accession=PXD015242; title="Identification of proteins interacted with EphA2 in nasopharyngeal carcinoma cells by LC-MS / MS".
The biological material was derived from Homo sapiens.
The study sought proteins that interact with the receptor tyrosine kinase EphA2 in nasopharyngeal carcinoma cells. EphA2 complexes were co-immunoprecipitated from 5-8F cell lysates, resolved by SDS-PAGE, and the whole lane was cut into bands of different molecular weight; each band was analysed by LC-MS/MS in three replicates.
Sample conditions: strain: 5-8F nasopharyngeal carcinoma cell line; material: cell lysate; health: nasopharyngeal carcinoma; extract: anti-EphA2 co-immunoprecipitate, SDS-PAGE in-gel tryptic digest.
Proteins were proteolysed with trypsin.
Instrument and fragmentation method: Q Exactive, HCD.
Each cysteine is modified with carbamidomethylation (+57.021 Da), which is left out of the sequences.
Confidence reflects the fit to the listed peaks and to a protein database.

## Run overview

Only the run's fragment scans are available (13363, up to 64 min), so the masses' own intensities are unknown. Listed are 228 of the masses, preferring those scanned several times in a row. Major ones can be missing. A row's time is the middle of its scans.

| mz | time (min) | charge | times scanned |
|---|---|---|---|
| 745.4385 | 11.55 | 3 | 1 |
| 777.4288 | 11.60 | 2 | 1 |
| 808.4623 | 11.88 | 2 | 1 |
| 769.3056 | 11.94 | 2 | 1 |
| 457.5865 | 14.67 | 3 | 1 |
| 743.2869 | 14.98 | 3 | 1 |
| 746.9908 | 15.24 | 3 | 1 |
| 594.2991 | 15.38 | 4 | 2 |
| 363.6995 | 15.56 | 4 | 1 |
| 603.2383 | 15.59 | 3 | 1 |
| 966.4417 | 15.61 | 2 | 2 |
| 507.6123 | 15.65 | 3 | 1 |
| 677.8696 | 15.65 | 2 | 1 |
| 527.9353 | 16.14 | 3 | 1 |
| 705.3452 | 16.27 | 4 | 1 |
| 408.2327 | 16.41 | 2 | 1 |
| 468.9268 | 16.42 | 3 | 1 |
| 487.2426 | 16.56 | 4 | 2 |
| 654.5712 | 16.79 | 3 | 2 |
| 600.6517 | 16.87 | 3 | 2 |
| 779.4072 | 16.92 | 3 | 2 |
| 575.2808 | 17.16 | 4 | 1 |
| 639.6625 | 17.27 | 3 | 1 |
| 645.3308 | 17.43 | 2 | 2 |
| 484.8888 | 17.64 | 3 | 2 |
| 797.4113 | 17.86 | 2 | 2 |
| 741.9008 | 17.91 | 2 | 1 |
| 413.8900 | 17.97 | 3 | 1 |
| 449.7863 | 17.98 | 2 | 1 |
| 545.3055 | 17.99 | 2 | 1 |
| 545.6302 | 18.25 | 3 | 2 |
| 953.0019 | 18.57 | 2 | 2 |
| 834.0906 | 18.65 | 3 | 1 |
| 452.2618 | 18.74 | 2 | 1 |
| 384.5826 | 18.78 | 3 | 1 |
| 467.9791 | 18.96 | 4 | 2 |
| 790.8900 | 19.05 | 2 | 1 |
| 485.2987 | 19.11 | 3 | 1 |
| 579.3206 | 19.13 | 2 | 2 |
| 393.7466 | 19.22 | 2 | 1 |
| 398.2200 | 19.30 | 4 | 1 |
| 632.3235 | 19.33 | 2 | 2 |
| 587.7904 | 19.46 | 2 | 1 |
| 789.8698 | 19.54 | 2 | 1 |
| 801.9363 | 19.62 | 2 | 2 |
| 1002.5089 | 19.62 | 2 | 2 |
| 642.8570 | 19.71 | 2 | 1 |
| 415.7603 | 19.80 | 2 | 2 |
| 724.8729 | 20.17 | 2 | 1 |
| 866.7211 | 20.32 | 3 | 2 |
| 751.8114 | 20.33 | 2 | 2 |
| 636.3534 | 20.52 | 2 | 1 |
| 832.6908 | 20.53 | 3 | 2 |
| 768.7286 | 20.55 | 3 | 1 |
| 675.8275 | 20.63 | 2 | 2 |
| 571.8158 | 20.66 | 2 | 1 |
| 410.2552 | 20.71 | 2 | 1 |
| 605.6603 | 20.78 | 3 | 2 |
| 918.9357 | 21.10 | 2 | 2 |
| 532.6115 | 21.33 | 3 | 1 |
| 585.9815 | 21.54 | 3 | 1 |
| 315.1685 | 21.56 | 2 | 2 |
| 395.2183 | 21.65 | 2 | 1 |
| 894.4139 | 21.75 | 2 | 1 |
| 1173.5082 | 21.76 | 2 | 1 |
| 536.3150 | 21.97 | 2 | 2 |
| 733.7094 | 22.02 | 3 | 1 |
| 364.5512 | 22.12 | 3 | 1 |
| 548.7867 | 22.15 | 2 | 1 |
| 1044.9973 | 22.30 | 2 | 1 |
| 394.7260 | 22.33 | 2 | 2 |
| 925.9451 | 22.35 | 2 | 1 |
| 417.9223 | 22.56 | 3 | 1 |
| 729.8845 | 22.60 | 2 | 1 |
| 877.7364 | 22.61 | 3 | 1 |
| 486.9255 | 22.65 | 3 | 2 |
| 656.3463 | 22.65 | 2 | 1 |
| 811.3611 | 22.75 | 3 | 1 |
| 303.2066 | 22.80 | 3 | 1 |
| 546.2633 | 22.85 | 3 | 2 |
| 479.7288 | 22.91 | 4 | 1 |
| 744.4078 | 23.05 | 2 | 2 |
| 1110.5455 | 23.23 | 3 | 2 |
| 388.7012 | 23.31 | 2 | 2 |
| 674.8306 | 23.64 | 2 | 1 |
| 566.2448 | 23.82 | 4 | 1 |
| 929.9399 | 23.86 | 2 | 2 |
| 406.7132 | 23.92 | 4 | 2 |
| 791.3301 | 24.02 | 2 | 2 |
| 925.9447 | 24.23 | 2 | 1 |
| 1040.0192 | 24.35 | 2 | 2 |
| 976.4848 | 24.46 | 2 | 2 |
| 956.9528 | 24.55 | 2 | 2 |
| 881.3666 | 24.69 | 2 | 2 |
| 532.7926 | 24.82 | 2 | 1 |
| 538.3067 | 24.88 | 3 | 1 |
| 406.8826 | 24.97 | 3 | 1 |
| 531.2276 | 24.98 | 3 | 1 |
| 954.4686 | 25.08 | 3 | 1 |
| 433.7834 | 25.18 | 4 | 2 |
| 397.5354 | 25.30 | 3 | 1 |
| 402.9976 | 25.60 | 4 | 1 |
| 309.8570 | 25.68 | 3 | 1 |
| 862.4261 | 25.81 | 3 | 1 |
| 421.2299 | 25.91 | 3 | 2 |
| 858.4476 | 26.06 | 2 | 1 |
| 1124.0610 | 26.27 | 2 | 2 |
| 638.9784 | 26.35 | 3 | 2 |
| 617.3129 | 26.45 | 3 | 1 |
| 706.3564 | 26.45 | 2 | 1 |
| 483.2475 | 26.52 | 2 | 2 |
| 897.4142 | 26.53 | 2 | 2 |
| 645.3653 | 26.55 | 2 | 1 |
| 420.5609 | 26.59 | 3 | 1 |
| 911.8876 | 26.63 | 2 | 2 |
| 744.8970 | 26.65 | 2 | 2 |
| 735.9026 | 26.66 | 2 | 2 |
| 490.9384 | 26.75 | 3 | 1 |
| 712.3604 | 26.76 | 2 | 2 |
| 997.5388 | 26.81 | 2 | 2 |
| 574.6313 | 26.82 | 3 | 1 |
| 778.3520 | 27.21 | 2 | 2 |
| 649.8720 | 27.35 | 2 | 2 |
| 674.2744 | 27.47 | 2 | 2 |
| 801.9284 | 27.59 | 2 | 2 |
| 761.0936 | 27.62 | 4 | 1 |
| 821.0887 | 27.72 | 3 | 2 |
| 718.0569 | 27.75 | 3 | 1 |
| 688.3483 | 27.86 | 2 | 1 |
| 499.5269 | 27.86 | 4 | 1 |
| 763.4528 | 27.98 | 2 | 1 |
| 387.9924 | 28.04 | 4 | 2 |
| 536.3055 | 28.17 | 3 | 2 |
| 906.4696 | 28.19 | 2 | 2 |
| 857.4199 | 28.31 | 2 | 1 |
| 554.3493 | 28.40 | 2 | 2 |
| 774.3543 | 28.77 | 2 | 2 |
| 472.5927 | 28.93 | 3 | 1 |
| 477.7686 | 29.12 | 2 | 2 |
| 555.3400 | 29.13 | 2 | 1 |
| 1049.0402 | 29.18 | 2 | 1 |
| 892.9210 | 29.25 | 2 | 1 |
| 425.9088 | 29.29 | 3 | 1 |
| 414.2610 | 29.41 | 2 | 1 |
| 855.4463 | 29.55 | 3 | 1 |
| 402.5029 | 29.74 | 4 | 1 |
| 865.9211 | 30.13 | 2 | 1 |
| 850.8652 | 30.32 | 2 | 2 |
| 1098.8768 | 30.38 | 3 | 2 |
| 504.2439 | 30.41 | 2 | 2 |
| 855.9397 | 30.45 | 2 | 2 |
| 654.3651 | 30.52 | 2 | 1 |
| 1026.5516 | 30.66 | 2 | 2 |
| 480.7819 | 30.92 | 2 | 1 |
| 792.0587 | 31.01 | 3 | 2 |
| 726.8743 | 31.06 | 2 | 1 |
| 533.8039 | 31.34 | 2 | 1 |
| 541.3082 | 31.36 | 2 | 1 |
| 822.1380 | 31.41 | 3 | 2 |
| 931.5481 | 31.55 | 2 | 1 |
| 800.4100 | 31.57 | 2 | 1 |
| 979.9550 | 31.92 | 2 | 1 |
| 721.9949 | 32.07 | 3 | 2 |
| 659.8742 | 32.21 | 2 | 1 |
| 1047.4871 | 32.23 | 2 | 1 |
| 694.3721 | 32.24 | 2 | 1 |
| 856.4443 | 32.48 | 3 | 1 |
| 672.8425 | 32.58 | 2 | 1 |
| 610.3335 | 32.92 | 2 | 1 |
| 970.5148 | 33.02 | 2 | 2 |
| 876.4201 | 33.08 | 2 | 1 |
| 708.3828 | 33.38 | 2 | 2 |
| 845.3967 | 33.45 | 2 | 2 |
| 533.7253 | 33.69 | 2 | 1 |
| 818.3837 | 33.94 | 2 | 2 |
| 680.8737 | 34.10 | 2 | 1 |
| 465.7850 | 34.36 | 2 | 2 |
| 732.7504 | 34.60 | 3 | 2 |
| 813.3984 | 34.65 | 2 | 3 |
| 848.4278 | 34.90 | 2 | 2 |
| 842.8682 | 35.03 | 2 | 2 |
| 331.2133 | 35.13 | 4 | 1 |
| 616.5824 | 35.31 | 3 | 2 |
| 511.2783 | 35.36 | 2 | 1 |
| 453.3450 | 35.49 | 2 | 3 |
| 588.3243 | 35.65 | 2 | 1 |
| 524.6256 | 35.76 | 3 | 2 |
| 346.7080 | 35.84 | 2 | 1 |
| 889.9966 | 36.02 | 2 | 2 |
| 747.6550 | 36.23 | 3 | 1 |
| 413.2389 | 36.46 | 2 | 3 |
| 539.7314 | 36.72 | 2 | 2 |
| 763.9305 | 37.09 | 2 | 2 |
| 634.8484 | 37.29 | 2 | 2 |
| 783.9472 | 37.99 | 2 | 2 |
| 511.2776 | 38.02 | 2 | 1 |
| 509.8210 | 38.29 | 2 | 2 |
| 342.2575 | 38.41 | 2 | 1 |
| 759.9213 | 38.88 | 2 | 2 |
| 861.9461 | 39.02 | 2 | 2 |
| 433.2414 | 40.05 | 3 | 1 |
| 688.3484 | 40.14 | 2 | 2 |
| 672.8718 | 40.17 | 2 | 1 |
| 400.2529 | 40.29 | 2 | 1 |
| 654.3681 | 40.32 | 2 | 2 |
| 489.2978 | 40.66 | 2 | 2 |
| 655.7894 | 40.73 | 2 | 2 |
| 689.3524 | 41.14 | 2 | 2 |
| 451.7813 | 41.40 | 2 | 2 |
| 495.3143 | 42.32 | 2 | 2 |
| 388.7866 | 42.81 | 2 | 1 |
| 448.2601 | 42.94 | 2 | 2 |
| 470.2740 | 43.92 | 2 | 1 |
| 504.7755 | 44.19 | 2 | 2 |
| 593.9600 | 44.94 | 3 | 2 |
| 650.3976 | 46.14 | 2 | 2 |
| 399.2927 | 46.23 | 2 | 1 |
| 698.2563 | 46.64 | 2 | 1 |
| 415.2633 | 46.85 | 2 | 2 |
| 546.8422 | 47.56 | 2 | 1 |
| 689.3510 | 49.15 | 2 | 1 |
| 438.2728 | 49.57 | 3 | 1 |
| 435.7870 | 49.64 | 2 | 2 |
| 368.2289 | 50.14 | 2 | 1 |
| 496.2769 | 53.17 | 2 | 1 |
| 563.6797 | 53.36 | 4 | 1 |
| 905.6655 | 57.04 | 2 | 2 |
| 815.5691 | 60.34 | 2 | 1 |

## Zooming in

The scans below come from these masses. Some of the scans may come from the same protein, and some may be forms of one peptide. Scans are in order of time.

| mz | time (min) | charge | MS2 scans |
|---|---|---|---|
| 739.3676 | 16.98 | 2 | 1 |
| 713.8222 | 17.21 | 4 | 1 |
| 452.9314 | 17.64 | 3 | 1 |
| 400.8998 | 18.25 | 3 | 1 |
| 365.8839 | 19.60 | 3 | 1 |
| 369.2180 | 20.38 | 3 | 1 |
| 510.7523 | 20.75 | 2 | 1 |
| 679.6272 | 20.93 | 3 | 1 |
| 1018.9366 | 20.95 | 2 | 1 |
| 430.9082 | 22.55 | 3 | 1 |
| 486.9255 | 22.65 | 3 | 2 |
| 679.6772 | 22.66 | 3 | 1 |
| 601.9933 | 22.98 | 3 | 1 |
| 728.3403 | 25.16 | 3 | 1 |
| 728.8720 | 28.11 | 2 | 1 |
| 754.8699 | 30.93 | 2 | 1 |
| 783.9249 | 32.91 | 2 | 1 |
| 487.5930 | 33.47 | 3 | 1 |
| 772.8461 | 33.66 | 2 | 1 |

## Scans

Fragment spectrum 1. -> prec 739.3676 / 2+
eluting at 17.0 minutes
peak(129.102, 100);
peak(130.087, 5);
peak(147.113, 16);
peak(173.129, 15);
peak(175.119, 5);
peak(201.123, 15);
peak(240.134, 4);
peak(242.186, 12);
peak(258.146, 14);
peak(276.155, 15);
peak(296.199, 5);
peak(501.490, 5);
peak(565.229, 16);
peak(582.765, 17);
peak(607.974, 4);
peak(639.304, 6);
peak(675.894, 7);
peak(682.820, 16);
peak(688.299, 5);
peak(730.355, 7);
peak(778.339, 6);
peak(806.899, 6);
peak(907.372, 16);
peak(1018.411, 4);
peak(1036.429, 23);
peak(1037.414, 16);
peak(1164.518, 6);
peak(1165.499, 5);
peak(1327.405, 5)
Assigned peaks: 129.10 [y1-H2O] | 130.09 [y1-NH3] | 147.11 [y1] | 173.13 [a2] | 201.12 [b2] | 242.19 [int(LK)] | 258.15 [y2-H2O] | 276.16 [y2] | 296.20 [b3-H2O] | 565.23 [y4] | 582.77 [y9++] | 639.30 [y10++] | 682.82 [y11++] | 730.36 [prec-H2O++] | 778.34 [y6] | 907.37 [y7] | 1018.41 [y8-H2O] | 1036.43 [y8] | 1164.52 [y9]
Suggested sequence: ISLKEENVCEEK [near certain]

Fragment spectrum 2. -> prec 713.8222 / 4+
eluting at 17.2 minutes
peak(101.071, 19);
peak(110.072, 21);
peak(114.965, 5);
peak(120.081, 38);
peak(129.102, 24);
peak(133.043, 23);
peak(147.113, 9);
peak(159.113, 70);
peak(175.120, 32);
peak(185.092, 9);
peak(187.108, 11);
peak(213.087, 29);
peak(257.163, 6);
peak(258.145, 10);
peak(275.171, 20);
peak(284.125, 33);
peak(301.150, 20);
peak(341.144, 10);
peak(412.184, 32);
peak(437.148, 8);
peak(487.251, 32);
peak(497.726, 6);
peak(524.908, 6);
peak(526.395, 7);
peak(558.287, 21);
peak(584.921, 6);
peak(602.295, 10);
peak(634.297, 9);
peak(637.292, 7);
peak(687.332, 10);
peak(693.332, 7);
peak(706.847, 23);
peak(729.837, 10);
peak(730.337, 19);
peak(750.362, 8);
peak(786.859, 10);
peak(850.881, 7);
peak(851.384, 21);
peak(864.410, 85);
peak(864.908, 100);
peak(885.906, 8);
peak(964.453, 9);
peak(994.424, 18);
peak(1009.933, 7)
Assigned peaks: 101.07 [imm. Q] | 110.07 [imm. H] | 120.08 [imm. F] | 129.10 [y1-H2O] | 133.04 [imm. C(cam)] | 147.11 [y1] | 159.11 [a2] | 187.11 [b2] | 257.16 [y2-H2O] | 258.15 [y2-NH3] | 275.17 [y2] | 284.13 [int(APD)] | 341.14 [int(PDQ)] | 412.18 [int(APDQ)] | 437.15 [int(CFE)] | 487.25 [y4] | 497.73 [y8++] | 524.91 [b14+++] | 558.29 [y5] | 637.29 [b11++] | 687.33 [y6] | 729.84 [b13++] | 786.86 [b14++] | 850.88 [b15++] | 885.91 [b16-NH3++] | 994.42 [y8] | 1009.93 [b18++]
Suggested sequence: SVEDVRPHHTDANNQSACFEAPDQK [near certain]

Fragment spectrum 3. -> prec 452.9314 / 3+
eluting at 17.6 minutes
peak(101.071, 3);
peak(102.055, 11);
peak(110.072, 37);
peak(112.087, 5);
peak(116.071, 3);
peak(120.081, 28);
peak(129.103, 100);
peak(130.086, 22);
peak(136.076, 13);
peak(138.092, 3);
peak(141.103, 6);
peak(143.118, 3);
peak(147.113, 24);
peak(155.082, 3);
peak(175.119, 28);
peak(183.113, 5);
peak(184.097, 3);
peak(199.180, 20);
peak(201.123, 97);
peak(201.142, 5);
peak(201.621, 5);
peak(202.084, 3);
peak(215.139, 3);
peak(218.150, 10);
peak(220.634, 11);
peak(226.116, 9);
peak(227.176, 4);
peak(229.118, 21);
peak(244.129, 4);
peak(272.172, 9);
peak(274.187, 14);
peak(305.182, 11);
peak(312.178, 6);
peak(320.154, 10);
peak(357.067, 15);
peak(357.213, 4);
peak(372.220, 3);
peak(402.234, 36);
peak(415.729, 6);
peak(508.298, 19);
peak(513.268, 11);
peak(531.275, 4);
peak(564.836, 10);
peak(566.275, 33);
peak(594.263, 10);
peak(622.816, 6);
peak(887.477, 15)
Assigned peaks: 102.06 [imm. E] | 129.10 [y1-H2O] | 130.09 [y1-NH3] | 147.11 [y1] | 199.18 [int(LI-CO)] | 201.12 [a2] | 201.62 [y4++] | 218.15 [y2] | 227.18 [int(LI)] | 229.12 [b2] | 244.13 [int(KD)] | 305.18 [y3] | 357.21 [b6++] | 402.23 [y4] | 513.27 [y5-H2O] | 531.28 [y5] | 564.84 [y10++] | 887.48 [y8]
Suggested sequence: DLIKDKIEPSAK [near certain]

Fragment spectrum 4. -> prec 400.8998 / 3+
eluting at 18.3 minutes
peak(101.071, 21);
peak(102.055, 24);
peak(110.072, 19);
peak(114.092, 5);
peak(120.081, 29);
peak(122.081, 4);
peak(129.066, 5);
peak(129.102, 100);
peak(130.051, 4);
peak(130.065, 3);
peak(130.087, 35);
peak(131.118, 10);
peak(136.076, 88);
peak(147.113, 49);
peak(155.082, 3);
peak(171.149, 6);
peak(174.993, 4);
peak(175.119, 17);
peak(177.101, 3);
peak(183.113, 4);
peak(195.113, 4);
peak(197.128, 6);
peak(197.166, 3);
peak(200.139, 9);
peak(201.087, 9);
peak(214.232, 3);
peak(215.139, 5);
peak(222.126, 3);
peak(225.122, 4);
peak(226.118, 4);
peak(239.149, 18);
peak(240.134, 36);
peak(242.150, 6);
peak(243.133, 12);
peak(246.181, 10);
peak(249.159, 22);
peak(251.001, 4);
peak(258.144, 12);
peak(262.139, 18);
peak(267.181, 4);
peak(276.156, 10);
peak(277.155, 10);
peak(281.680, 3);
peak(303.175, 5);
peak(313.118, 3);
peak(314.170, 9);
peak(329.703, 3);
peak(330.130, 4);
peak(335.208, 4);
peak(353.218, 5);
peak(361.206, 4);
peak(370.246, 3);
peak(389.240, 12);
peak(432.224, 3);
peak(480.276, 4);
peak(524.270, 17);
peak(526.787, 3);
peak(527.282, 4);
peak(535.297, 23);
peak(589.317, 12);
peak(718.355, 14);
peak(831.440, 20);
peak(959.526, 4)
Assigned peaks: 101.07 [imm. Q] | 102.06 [imm. E] | 129.10 [y1-H2O] | 130.09 [y1-NH3] | 147.11 [y1] | 225.12 [b2-NH3] | 242.15 [b2] | 258.14 [y2-H2O] | 276.16 [y2] | 314.17 [int(LEA)] | 330.13 [int(EAE)] | 353.22 [b3-NH3] | 370.25 [b3] | 389.24 [y3] | 480.28 [y8++] | 535.30 [y9-H2O++] | 589.32 [y5] | 718.36 [y6] | 831.44 [y7] | 959.53 [y8]
Suggested sequence: IQKLEAELEK [near certain]

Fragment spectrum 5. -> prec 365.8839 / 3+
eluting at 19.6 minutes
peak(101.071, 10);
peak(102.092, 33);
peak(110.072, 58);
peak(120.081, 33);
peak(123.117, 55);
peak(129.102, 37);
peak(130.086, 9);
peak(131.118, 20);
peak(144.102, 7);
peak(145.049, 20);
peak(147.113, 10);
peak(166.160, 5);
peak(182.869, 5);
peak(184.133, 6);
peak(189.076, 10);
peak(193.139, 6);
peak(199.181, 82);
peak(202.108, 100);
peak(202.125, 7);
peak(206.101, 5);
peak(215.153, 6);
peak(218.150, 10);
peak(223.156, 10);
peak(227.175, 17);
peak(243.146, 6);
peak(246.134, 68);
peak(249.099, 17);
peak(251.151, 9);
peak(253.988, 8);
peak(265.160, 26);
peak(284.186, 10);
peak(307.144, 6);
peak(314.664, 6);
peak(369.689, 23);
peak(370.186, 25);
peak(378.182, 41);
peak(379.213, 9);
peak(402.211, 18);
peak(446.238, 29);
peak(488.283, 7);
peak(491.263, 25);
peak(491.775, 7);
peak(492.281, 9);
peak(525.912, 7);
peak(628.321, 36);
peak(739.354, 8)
Assigned peaks: 101.07 [imm. Q] | 110.07 [imm. H] | 129.10 [y1-H2O] | 130.09 [y1-NH3] | 147.11 [y1] | 199.18 [a2] | 218.15 [y2] | 223.16 [int(HI-CO)] | 227.18 [b2] | 246.13 [y4++] | 251.15 [int(HI)] | 314.66 [y5++] | 370.19 [y6-NH3++] | 378.18 [y3] | 491.26 [y4] | 491.78 [y8++] | 492.28 [y8++ iso1] | 628.32 [y5] | 739.35 [y6-NH3]
Suggested sequence: ILLQHICAK [near certain]

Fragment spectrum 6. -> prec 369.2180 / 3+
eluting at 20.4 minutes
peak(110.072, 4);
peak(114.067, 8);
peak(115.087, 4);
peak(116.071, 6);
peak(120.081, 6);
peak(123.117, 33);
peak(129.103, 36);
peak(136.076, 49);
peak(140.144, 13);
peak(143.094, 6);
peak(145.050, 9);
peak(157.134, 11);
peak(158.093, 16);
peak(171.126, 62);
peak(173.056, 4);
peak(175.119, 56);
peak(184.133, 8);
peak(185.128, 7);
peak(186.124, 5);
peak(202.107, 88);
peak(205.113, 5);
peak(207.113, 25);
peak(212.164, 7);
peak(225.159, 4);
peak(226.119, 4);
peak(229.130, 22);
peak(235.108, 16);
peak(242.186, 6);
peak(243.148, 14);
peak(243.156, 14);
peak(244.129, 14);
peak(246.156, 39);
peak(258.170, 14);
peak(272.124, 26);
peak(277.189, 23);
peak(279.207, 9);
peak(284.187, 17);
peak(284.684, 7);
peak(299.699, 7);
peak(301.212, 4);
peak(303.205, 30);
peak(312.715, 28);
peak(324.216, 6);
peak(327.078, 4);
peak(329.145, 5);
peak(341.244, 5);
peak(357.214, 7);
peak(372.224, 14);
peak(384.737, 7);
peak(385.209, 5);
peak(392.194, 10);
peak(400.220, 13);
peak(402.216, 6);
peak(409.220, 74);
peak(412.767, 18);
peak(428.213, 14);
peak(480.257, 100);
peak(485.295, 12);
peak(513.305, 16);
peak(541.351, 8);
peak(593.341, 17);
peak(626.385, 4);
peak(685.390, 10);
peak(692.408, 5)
Assigned peaks: 136.08 [imm. Y] | 158.09 [y1-NH3] | 175.12 [y1] | 205.11 [y3++] | 225.16 [b2-NH3] | 229.13 [y2-NH3] | 242.19 [b2] | 246.16 [y2] | 272.12 [int(DGV)] | 357.21 [b3] | 385.21 [int(DGVL)] | 392.19 [y3-NH3] | 400.22 [int(KDGV)] | 409.22 [y3] | 480.26 [y4] | 513.31 [b5] | 593.34 [y5] | 626.39 [b6] | 692.41 [y6]
Suggested sequence: LKDGVLAYAR [near certain]

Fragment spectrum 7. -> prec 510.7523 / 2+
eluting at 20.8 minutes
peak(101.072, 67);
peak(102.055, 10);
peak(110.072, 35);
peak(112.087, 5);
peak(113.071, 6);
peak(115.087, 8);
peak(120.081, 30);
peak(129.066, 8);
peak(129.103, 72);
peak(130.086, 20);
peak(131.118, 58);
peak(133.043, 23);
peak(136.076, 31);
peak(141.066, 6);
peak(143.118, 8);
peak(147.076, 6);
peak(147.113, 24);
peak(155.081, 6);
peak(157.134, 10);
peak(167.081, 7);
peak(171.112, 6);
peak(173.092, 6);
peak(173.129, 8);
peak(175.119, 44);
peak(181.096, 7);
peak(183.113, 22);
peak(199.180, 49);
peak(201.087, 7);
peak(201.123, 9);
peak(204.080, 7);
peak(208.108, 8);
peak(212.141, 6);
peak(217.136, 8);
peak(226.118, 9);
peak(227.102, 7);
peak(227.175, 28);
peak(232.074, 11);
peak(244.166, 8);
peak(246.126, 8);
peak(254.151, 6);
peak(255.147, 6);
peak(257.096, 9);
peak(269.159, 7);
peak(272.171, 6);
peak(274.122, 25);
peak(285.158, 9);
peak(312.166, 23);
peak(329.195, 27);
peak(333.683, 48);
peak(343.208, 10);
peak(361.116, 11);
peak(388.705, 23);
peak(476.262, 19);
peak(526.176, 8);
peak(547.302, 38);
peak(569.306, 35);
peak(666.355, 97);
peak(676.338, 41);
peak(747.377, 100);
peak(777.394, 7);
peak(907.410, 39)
Assigned peaks: 102.06 [imm. E] | 112.09 [imm. R-NH3] | 120.08 [imm. F] | 133.04 [imm. C(cam)] | 175.12 [y1] | 246.13 [a2] | 274.12 [b2] | 312.17 [y3-NH3] | 329.20 [y3] | 361.12 [int(CAE)] | 476.26 [y4] | 547.30 [y5] | 676.34 [y6] | 747.38 [y7] | 907.41 [y8]
Suggested sequence: ICAEAFPGR [near certain]

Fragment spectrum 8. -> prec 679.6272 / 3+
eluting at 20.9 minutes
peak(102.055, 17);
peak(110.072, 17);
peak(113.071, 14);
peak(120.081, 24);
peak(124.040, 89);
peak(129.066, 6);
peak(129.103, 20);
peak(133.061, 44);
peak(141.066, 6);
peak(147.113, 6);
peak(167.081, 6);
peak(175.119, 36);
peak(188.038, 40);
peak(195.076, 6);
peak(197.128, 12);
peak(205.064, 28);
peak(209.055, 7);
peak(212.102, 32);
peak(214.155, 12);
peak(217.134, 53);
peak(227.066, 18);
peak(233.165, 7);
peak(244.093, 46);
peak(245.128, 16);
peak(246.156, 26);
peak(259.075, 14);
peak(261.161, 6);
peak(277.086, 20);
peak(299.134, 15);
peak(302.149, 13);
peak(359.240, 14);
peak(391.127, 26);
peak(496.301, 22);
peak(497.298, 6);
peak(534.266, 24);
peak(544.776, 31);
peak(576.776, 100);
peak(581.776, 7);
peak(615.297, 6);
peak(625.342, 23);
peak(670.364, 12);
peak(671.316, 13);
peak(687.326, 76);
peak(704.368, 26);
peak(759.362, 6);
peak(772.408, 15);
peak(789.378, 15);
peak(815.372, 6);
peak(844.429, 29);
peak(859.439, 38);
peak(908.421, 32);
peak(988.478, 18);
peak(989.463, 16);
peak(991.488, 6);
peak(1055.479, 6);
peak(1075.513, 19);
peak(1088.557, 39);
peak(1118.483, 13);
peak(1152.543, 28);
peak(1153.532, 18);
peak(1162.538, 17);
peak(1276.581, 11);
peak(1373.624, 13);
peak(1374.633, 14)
Assigned peaks: 102.06 [imm. E] | 110.07 [imm. H] | 120.08 [imm. F] | 175.12 [y1] | 227.07 [b2-NH3] | 244.09 [b2] | 246.16 [y2] | 299.13 [int(SPN)] | 359.24 [y3] | 391.13 [b3] | 496.30 [y4] | 581.78 [y10++] | 625.34 [y5] | 687.33 [y12++] | 759.36 [y14++] | 772.41 [y6] | 815.37 [y15-NH3++] | 859.44 [y7] | 988.48 [y8] | 1075.51 [y9] | 1162.54 [y10] | 1276.58 [y11] | 1373.62 [y12] | 1374.63 [y12 iso1]
Suggested sequence: DQM[+15.9949]EGSPNSSESFEHIAR [near certain]

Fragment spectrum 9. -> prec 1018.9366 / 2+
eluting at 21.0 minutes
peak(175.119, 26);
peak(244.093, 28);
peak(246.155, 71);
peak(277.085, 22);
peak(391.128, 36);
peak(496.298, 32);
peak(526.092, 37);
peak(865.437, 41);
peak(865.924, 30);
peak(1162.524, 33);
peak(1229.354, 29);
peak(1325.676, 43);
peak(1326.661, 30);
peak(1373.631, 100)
The same neutral mass as scan 8, in a different charge state and at about the same time. Shared peaks include scan 8's b2, b3, y1, y2, y4 and y12.
Assigned peaks: 175.12 [y1] | 244.09 [b2] | 246.16 [y2] | 277.09 [int(M[+15.9949]E)] | 391.13 [b3] | 496.30 [y4] | 1373.63 [y12]
Suggested sequence: DQM[+15.9949]EGSPNSSESFEHIAR [very likely]

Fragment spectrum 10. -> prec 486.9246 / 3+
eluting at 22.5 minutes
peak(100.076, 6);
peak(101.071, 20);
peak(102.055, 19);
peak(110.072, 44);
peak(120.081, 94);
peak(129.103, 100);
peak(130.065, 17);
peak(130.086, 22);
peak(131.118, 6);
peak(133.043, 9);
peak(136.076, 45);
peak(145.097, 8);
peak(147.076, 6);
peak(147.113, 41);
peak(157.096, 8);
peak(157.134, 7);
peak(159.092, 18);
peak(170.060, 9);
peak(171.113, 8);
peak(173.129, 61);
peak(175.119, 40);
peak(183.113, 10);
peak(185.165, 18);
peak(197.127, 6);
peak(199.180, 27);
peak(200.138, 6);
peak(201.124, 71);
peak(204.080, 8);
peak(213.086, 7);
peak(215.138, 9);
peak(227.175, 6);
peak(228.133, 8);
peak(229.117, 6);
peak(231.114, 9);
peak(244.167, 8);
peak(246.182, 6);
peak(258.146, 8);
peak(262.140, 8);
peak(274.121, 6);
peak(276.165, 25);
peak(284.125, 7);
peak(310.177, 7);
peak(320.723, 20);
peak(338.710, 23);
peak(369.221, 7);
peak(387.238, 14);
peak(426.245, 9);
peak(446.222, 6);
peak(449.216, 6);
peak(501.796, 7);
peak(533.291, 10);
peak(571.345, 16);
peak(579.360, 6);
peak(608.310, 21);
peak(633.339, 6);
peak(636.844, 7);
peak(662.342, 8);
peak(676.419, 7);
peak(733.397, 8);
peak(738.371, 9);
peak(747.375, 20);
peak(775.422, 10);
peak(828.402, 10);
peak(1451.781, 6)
Assigned peaks: 101.07 [imm. Q] | 102.06 [imm. E] | 157.13 [a2] | 175.12 [y1] | 338.71 [y6++] | 369.22 [y3] | 387.24 [y7++] | 579.36 [y5] | 676.42 [y6]
Suggested sequence: LAQDEEPPPLPPR [very likely]

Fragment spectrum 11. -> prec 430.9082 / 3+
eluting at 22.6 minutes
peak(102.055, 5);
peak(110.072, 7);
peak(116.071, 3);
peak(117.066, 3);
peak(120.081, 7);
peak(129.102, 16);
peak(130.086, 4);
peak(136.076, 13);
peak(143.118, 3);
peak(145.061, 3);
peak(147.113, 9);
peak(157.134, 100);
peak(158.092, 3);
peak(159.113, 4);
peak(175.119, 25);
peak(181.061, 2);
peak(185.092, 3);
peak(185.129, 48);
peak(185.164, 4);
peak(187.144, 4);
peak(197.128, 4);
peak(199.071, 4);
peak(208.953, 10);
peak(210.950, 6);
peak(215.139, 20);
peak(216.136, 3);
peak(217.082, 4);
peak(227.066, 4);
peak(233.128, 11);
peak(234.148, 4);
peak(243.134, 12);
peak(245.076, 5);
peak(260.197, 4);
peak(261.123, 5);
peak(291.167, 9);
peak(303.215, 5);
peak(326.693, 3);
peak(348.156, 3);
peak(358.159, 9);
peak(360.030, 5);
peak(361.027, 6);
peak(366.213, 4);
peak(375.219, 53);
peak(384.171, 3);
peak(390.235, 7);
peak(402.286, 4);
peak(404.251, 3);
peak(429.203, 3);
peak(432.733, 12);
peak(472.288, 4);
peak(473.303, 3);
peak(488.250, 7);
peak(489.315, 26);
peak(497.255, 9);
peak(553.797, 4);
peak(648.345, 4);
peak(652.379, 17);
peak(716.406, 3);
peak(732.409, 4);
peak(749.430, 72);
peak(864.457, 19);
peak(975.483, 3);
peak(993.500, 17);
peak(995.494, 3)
Assigned peaks: 102.06 [imm. E] | 136.08 [imm. Y] | 157.13 [a2] | 158.09 [y1-NH3] | 175.12 [y1] | 185.13 [b2] | 215.14 [int(IE-CO)] | 217.08 [int(ED-CO)] | 227.07 [int(ED-H2O)] | 233.13 [int(PY-CO)] | 243.13 [int(IE)] | 245.08 [int(ED)] | 261.12 [int(PY)] | 303.22 [y2] | 326.69 [y5++] | 348.16 [int(PYS)] | 358.16 [int(IED)] | 366.21 [y6-H2O++] | 375.22 [y6++] | 402.29 [y3] | 432.73 [y7++] | 472.29 [y4-NH3] | 488.25 [y8-H2O++] | 489.32 [y4] | 497.26 [y8++] | 553.80 [y9++] | 652.38 [y5] | 732.41 [y6-NH3] | 749.43 [y6] | 864.46 [y7] | 975.48 [y8-H2O] | 993.50 [y8]
Suggested sequence: IAIEDPYSVKR [near certain]

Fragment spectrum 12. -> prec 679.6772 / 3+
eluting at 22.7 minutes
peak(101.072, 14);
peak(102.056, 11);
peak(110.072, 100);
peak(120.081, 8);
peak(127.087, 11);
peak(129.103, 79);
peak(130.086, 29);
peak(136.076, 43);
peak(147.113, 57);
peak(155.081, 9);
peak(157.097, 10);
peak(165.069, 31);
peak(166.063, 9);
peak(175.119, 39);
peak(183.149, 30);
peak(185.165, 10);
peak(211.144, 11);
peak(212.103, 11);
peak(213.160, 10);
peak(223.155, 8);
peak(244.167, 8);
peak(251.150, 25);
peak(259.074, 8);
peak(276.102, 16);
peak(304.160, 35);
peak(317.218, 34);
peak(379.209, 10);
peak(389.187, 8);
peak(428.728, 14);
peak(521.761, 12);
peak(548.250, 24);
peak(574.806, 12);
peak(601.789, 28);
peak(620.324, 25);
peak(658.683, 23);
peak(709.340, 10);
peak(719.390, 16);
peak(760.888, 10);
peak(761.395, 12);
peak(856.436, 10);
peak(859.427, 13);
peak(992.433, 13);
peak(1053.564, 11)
Assigned peaks: 101.07 [imm. Q] | 102.06 [imm. E] | 110.07 [imm. H] | 129.10 [y1-H2O] | 130.09 [y1-NH3] | 147.11 [y1] | 212.10 [b2-CH4SO] | 259.07 [b2-NH3] | 276.10 [b2] | 317.22 [y3] | 379.21 [int(LQH)] | 389.19 [b3] | 428.73 [y8++] | 521.76 [y10++] | 620.32 [y6] | 709.34 [b12++] | 719.39 [y7] | 760.89 [y14++] | 761.40 [y14++ iso1] | 856.44 [y8]
Suggested sequence: M[+15.9949]QLQHLVEGEHVTSDGLK [near certain]

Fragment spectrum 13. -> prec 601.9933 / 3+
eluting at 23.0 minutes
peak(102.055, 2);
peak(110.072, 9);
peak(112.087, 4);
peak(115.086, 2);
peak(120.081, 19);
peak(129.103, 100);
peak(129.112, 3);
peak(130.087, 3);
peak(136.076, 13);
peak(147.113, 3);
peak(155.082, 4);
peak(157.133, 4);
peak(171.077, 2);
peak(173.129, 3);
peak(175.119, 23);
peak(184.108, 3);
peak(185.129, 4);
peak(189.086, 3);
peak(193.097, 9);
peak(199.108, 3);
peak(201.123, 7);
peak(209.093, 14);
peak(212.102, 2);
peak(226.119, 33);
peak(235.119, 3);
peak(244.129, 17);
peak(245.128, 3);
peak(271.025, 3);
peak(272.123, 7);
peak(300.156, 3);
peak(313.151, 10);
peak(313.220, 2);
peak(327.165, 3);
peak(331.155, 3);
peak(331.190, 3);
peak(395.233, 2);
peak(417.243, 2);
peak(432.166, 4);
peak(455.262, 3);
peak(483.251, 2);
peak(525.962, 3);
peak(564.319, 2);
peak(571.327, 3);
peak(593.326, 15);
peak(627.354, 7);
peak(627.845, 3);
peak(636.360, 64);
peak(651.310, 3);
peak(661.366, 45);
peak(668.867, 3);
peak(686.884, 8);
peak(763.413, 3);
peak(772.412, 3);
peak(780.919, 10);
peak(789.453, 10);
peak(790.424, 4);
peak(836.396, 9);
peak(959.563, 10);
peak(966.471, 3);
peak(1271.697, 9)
Assigned peaks: 102.06 [imm. E] | 112.09 [imm. R-NH3] | 120.08 [imm. F] | 129.11 [imm. R] | 155.08 [int(PG)] | 171.08 [int(ST-H2O)] | 175.12 [y1] | 189.09 [int(ST)] | 199.11 [int(TP)] | 212.10 [int(PGG)] | 226.12 [b2-H2O] | 244.13 [b2] | 245.13 [int(PF)] | 300.16 [int(TTP)] | 313.15 [b3-H2O] | 331.16 [b3] | 331.19 [y5++] | 395.23 [y6++] | 417.24 [y3] | 564.32 [y4] | 627.35 [y12-H2O++] | 627.85 [y12-NH3++] | 636.36 [y12++] | 661.37 [y5] | 686.88 [y13++] | 772.41 [y15-NH3++] | 780.92 [y15++] | 789.45 [y6] | 959.56 [y8] | 1271.70 [y12]
Suggested sequence: DKSTTPGGTGIKPFLER [near certain]

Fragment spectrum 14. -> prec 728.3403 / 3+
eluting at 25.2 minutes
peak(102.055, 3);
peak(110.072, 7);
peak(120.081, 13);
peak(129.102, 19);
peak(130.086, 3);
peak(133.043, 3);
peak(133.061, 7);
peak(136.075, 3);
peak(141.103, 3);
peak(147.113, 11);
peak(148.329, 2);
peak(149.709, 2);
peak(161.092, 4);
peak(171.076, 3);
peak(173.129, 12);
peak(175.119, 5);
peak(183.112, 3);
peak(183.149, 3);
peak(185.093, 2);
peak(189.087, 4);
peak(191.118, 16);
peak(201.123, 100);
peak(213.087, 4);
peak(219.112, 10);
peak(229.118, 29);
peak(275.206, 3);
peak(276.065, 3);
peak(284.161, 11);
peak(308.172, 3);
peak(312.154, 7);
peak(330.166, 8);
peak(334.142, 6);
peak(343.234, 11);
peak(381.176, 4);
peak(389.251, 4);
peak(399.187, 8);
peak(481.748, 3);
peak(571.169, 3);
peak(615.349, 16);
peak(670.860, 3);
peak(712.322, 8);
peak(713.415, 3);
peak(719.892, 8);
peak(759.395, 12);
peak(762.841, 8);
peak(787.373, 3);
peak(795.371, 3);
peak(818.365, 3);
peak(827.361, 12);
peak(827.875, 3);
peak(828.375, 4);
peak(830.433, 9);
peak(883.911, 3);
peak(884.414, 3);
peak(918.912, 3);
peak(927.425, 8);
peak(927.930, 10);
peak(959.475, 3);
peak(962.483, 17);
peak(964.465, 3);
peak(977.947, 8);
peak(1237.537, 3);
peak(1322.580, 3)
Assigned peaks: 102.06 [imm. E] | 129.10 [y1-H2O] | 130.09 [y1-NH3] | 147.11 [y1] | 161.09 [int(TS-CO)] | 171.08 [int(TS-H2O)] | 185.09 [int(SP)] | 189.09 [int(TS)] | 201.12 [a2] | 229.12 [b2] | 275.21 [y2] | 308.17 [y5++] | 312.15 [b3-H2O] | 330.17 [b3] | 389.25 [y3] | 399.19 [b4-H2O] | 615.35 [y5] | 712.32 [y13++] | 759.40 [y7] | 762.84 [y14++] | 795.37 [y15-CH4SO++] | 818.37 [y15-H2O++] | 827.36 [y15++] | 830.43 [y8] | 883.91 [y16++] | 884.41 [y16++ iso1] | 918.91 [y17-NH3++] | 927.43 [y17++] | 927.93 [y17++ iso1] | 959.48 [y9] | 977.95 [y18++] | 1322.58 [y12]
Suggested sequence: DLTSLETTSEM[+15.9949]EAGSPENKK [near certain]

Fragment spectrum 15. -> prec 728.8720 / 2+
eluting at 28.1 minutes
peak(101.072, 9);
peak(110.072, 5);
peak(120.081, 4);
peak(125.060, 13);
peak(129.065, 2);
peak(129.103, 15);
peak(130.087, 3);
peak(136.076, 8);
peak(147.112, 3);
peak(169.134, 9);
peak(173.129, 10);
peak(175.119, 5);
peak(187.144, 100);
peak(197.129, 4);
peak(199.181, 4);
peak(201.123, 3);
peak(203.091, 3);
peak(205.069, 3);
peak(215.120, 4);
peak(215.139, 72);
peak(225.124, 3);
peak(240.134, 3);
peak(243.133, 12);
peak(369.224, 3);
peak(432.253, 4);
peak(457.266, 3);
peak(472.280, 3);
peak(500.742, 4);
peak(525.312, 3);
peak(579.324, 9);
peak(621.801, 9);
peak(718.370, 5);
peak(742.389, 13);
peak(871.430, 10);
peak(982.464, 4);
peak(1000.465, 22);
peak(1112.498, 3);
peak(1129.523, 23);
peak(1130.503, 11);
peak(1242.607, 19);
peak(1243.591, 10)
Assigned peaks: 120.08 [imm. F] | 129.10 [y1-H2O] | 130.09 [y1-NH3] | 136.08 [imm. Y] | 147.11 [y1] | 187.14 [a2] | 197.13 [b2-H2O] | 215.14 [b2] | 225.12 [int(LE-H2O)] | 243.13 [int(LE)] | 432.25 [y3] | 457.27 [b4] | 500.74 [y7++] | 579.32 [y4] | 621.80 [y9++] | 742.39 [y5] | 871.43 [y6] | 982.46 [y7-H2O] | 1000.47 [y7] | 1112.50 [y8-NH3] | 1129.52 [y8] | 1242.61 [y9]
Suggested sequence: TLLEEEYFREK [near certain]

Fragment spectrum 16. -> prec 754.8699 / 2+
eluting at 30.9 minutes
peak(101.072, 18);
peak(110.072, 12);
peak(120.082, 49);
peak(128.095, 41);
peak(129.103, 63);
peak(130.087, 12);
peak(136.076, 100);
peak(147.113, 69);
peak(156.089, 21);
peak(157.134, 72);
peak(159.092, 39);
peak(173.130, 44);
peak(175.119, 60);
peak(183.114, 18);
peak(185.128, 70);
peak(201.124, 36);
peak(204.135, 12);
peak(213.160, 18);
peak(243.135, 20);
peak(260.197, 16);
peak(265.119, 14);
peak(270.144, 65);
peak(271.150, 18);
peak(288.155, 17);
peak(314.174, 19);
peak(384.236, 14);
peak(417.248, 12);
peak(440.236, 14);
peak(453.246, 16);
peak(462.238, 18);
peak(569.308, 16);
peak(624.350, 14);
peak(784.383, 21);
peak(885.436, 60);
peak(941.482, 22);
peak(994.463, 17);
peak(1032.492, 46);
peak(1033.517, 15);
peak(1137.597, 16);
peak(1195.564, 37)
Assigned peaks: 101.07 [imm. Q] | 110.07 [imm. H] | 120.08 [imm. F] | 136.08 [imm. Y] | 157.13 [a2] | 175.12 [y1] | 185.13 [b2] | 243.14 [int(LE)] | 314.17 [b3] | 440.24 [y3] | 624.35 [y5] | 784.38 [y6] | 885.44 [y7] | 1032.49 [y8] | 1195.56 [y9]
Suggested sequence: ALEYFTCALQHR [near certain]

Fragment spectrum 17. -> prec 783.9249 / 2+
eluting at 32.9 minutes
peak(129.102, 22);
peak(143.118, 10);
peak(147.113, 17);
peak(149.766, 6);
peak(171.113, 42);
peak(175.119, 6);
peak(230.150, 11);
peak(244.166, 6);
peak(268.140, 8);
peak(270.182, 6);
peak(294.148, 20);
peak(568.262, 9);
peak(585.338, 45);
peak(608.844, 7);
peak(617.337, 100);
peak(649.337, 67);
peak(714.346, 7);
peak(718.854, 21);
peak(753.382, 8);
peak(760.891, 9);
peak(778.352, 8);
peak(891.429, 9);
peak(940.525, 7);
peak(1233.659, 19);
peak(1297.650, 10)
Assigned peaks: 129.10 [y1-H2O] | 143.12 [a2] | 147.11 [y1] | 171.11 [b2] | 230.15 [y2-CH4SO] | 270.18 [b3] | 294.15 [y2] | 617.34 [y5-H2O] | 649.34 [y11++] | 1233.66 [y11-CH4SO]
Suggested sequence: GLVPPM[+15.9949]HLADILM[+15.9949]K [very likely]

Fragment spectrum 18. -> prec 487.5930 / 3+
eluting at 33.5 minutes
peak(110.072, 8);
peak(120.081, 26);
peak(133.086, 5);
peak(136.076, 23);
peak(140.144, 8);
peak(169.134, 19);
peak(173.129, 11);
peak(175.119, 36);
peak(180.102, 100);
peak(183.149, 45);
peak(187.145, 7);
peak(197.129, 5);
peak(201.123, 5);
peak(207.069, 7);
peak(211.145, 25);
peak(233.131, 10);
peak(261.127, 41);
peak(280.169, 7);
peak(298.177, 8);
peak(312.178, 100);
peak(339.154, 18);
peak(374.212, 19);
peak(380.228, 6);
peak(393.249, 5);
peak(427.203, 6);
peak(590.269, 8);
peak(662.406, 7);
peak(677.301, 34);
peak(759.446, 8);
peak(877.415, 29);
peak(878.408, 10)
Assigned peaks: no ion series assigned
Suggested sequence: no reliable match

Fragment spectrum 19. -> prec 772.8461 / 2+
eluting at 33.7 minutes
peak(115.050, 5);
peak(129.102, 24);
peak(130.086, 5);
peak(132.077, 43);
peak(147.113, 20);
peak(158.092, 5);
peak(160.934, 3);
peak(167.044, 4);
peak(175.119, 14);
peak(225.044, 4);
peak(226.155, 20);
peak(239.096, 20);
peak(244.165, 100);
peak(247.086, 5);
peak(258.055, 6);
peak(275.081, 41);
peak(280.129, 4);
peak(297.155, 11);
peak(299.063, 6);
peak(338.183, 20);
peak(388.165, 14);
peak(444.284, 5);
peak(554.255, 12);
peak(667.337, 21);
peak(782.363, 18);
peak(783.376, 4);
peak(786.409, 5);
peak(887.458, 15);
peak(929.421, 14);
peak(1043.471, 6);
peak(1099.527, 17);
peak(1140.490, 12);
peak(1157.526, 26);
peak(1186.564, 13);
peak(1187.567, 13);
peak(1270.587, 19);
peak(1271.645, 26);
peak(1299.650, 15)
Assigned peaks: 158.09 [y1-NH3] | 175.12 [y1] | 247.09 [a2] | 258.06 [b2-NH3] | 275.08 [b2] | 338.18 [y2] | 388.17 [b3] | 554.26 [y4] | 667.34 [y5] | 782.36 [y6] | 929.42 [y7] | 1043.47 [y8] | 1140.49 [y9-NH3] | 1157.53 [y9] | 1270.59 [y10]
Suggested sequence: NCLNNFDLSEYR [near certain]

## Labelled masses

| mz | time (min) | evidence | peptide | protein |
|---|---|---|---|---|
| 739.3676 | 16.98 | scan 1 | ISLKEENVCEEK | TUT7 |
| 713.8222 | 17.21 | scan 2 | SVEDVRPHHTDANNQSACFEAPDQK | PRRC2C |
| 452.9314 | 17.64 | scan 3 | DLIKDKIEPSAK | ATXN2 |
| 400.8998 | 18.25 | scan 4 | IQKLEAELEK | MYO5C |
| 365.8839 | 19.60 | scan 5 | ILLQHICAK | NCAPD3 |
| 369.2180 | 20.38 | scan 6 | LKDGVLAYAR | PDCD11 |
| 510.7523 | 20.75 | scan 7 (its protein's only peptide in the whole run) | ICAEAFPGR | ZNF335 (rests on one peptide) |
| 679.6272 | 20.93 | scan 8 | DQM[+15.9949]EGSPNSSESFEHIAR | PRRC2C |
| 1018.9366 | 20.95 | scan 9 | DQM[+15.9949]EGSPNSSESFEHIAR | PRRC2C |
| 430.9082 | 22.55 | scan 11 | IAIEDPYSVKR | TUT7 |
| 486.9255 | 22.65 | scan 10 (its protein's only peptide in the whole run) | LAQDEEPPPLPPR | SPATA2L (rests on one peptide) |
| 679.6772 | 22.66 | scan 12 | M[+15.9949]QLQHLVEGEHVTSDGLK | MYO5C |
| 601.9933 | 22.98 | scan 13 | DKSTTPGGTGIKPFLER | ANLN |
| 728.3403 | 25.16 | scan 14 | DLTSLETTSEM[+15.9949]EAGSPENKK | TUT7 |
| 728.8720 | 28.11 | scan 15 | TLLEEEYFREK | MSH6 |
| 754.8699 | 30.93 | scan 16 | ALEYFTCALQHR | SKIC3 |
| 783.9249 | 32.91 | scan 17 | GLVPPM[+15.9949]HLADILM[+15.9949]K | PDCD11 |
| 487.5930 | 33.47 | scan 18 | unlabelled | - |
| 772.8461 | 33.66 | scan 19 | NCLNNFDLSEYR | MYO5C |

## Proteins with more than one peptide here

- Scans 1, 11 and 14: 3 peptides of Terminal uridylyltransferase 7 (TUT7, Q5VYS8). These scans cover residues 158-177, 593-603 and 926-937 of its 1495 residues.
- Scans 2, 8 and 9: 2 peptides of Protein PRRC2C (PRRC2C, Q9Y520). These scans cover residues 774-791 and 878-902 of its 2896 residues.
- Scans 4, 12 and 19: 3 peptides of Unconventional myosin-Vc (MYO5C, Q9NQX4). These scans cover residues 926-935, 1041-1058 and 1475-1486 of its 1742 residues.
- Scans 6 and 17: 2 peptides of Protein RRP5 homolog (PDCD11, Q14690). These scans cover residues 386-395 and 478-491 of its 1871 residues.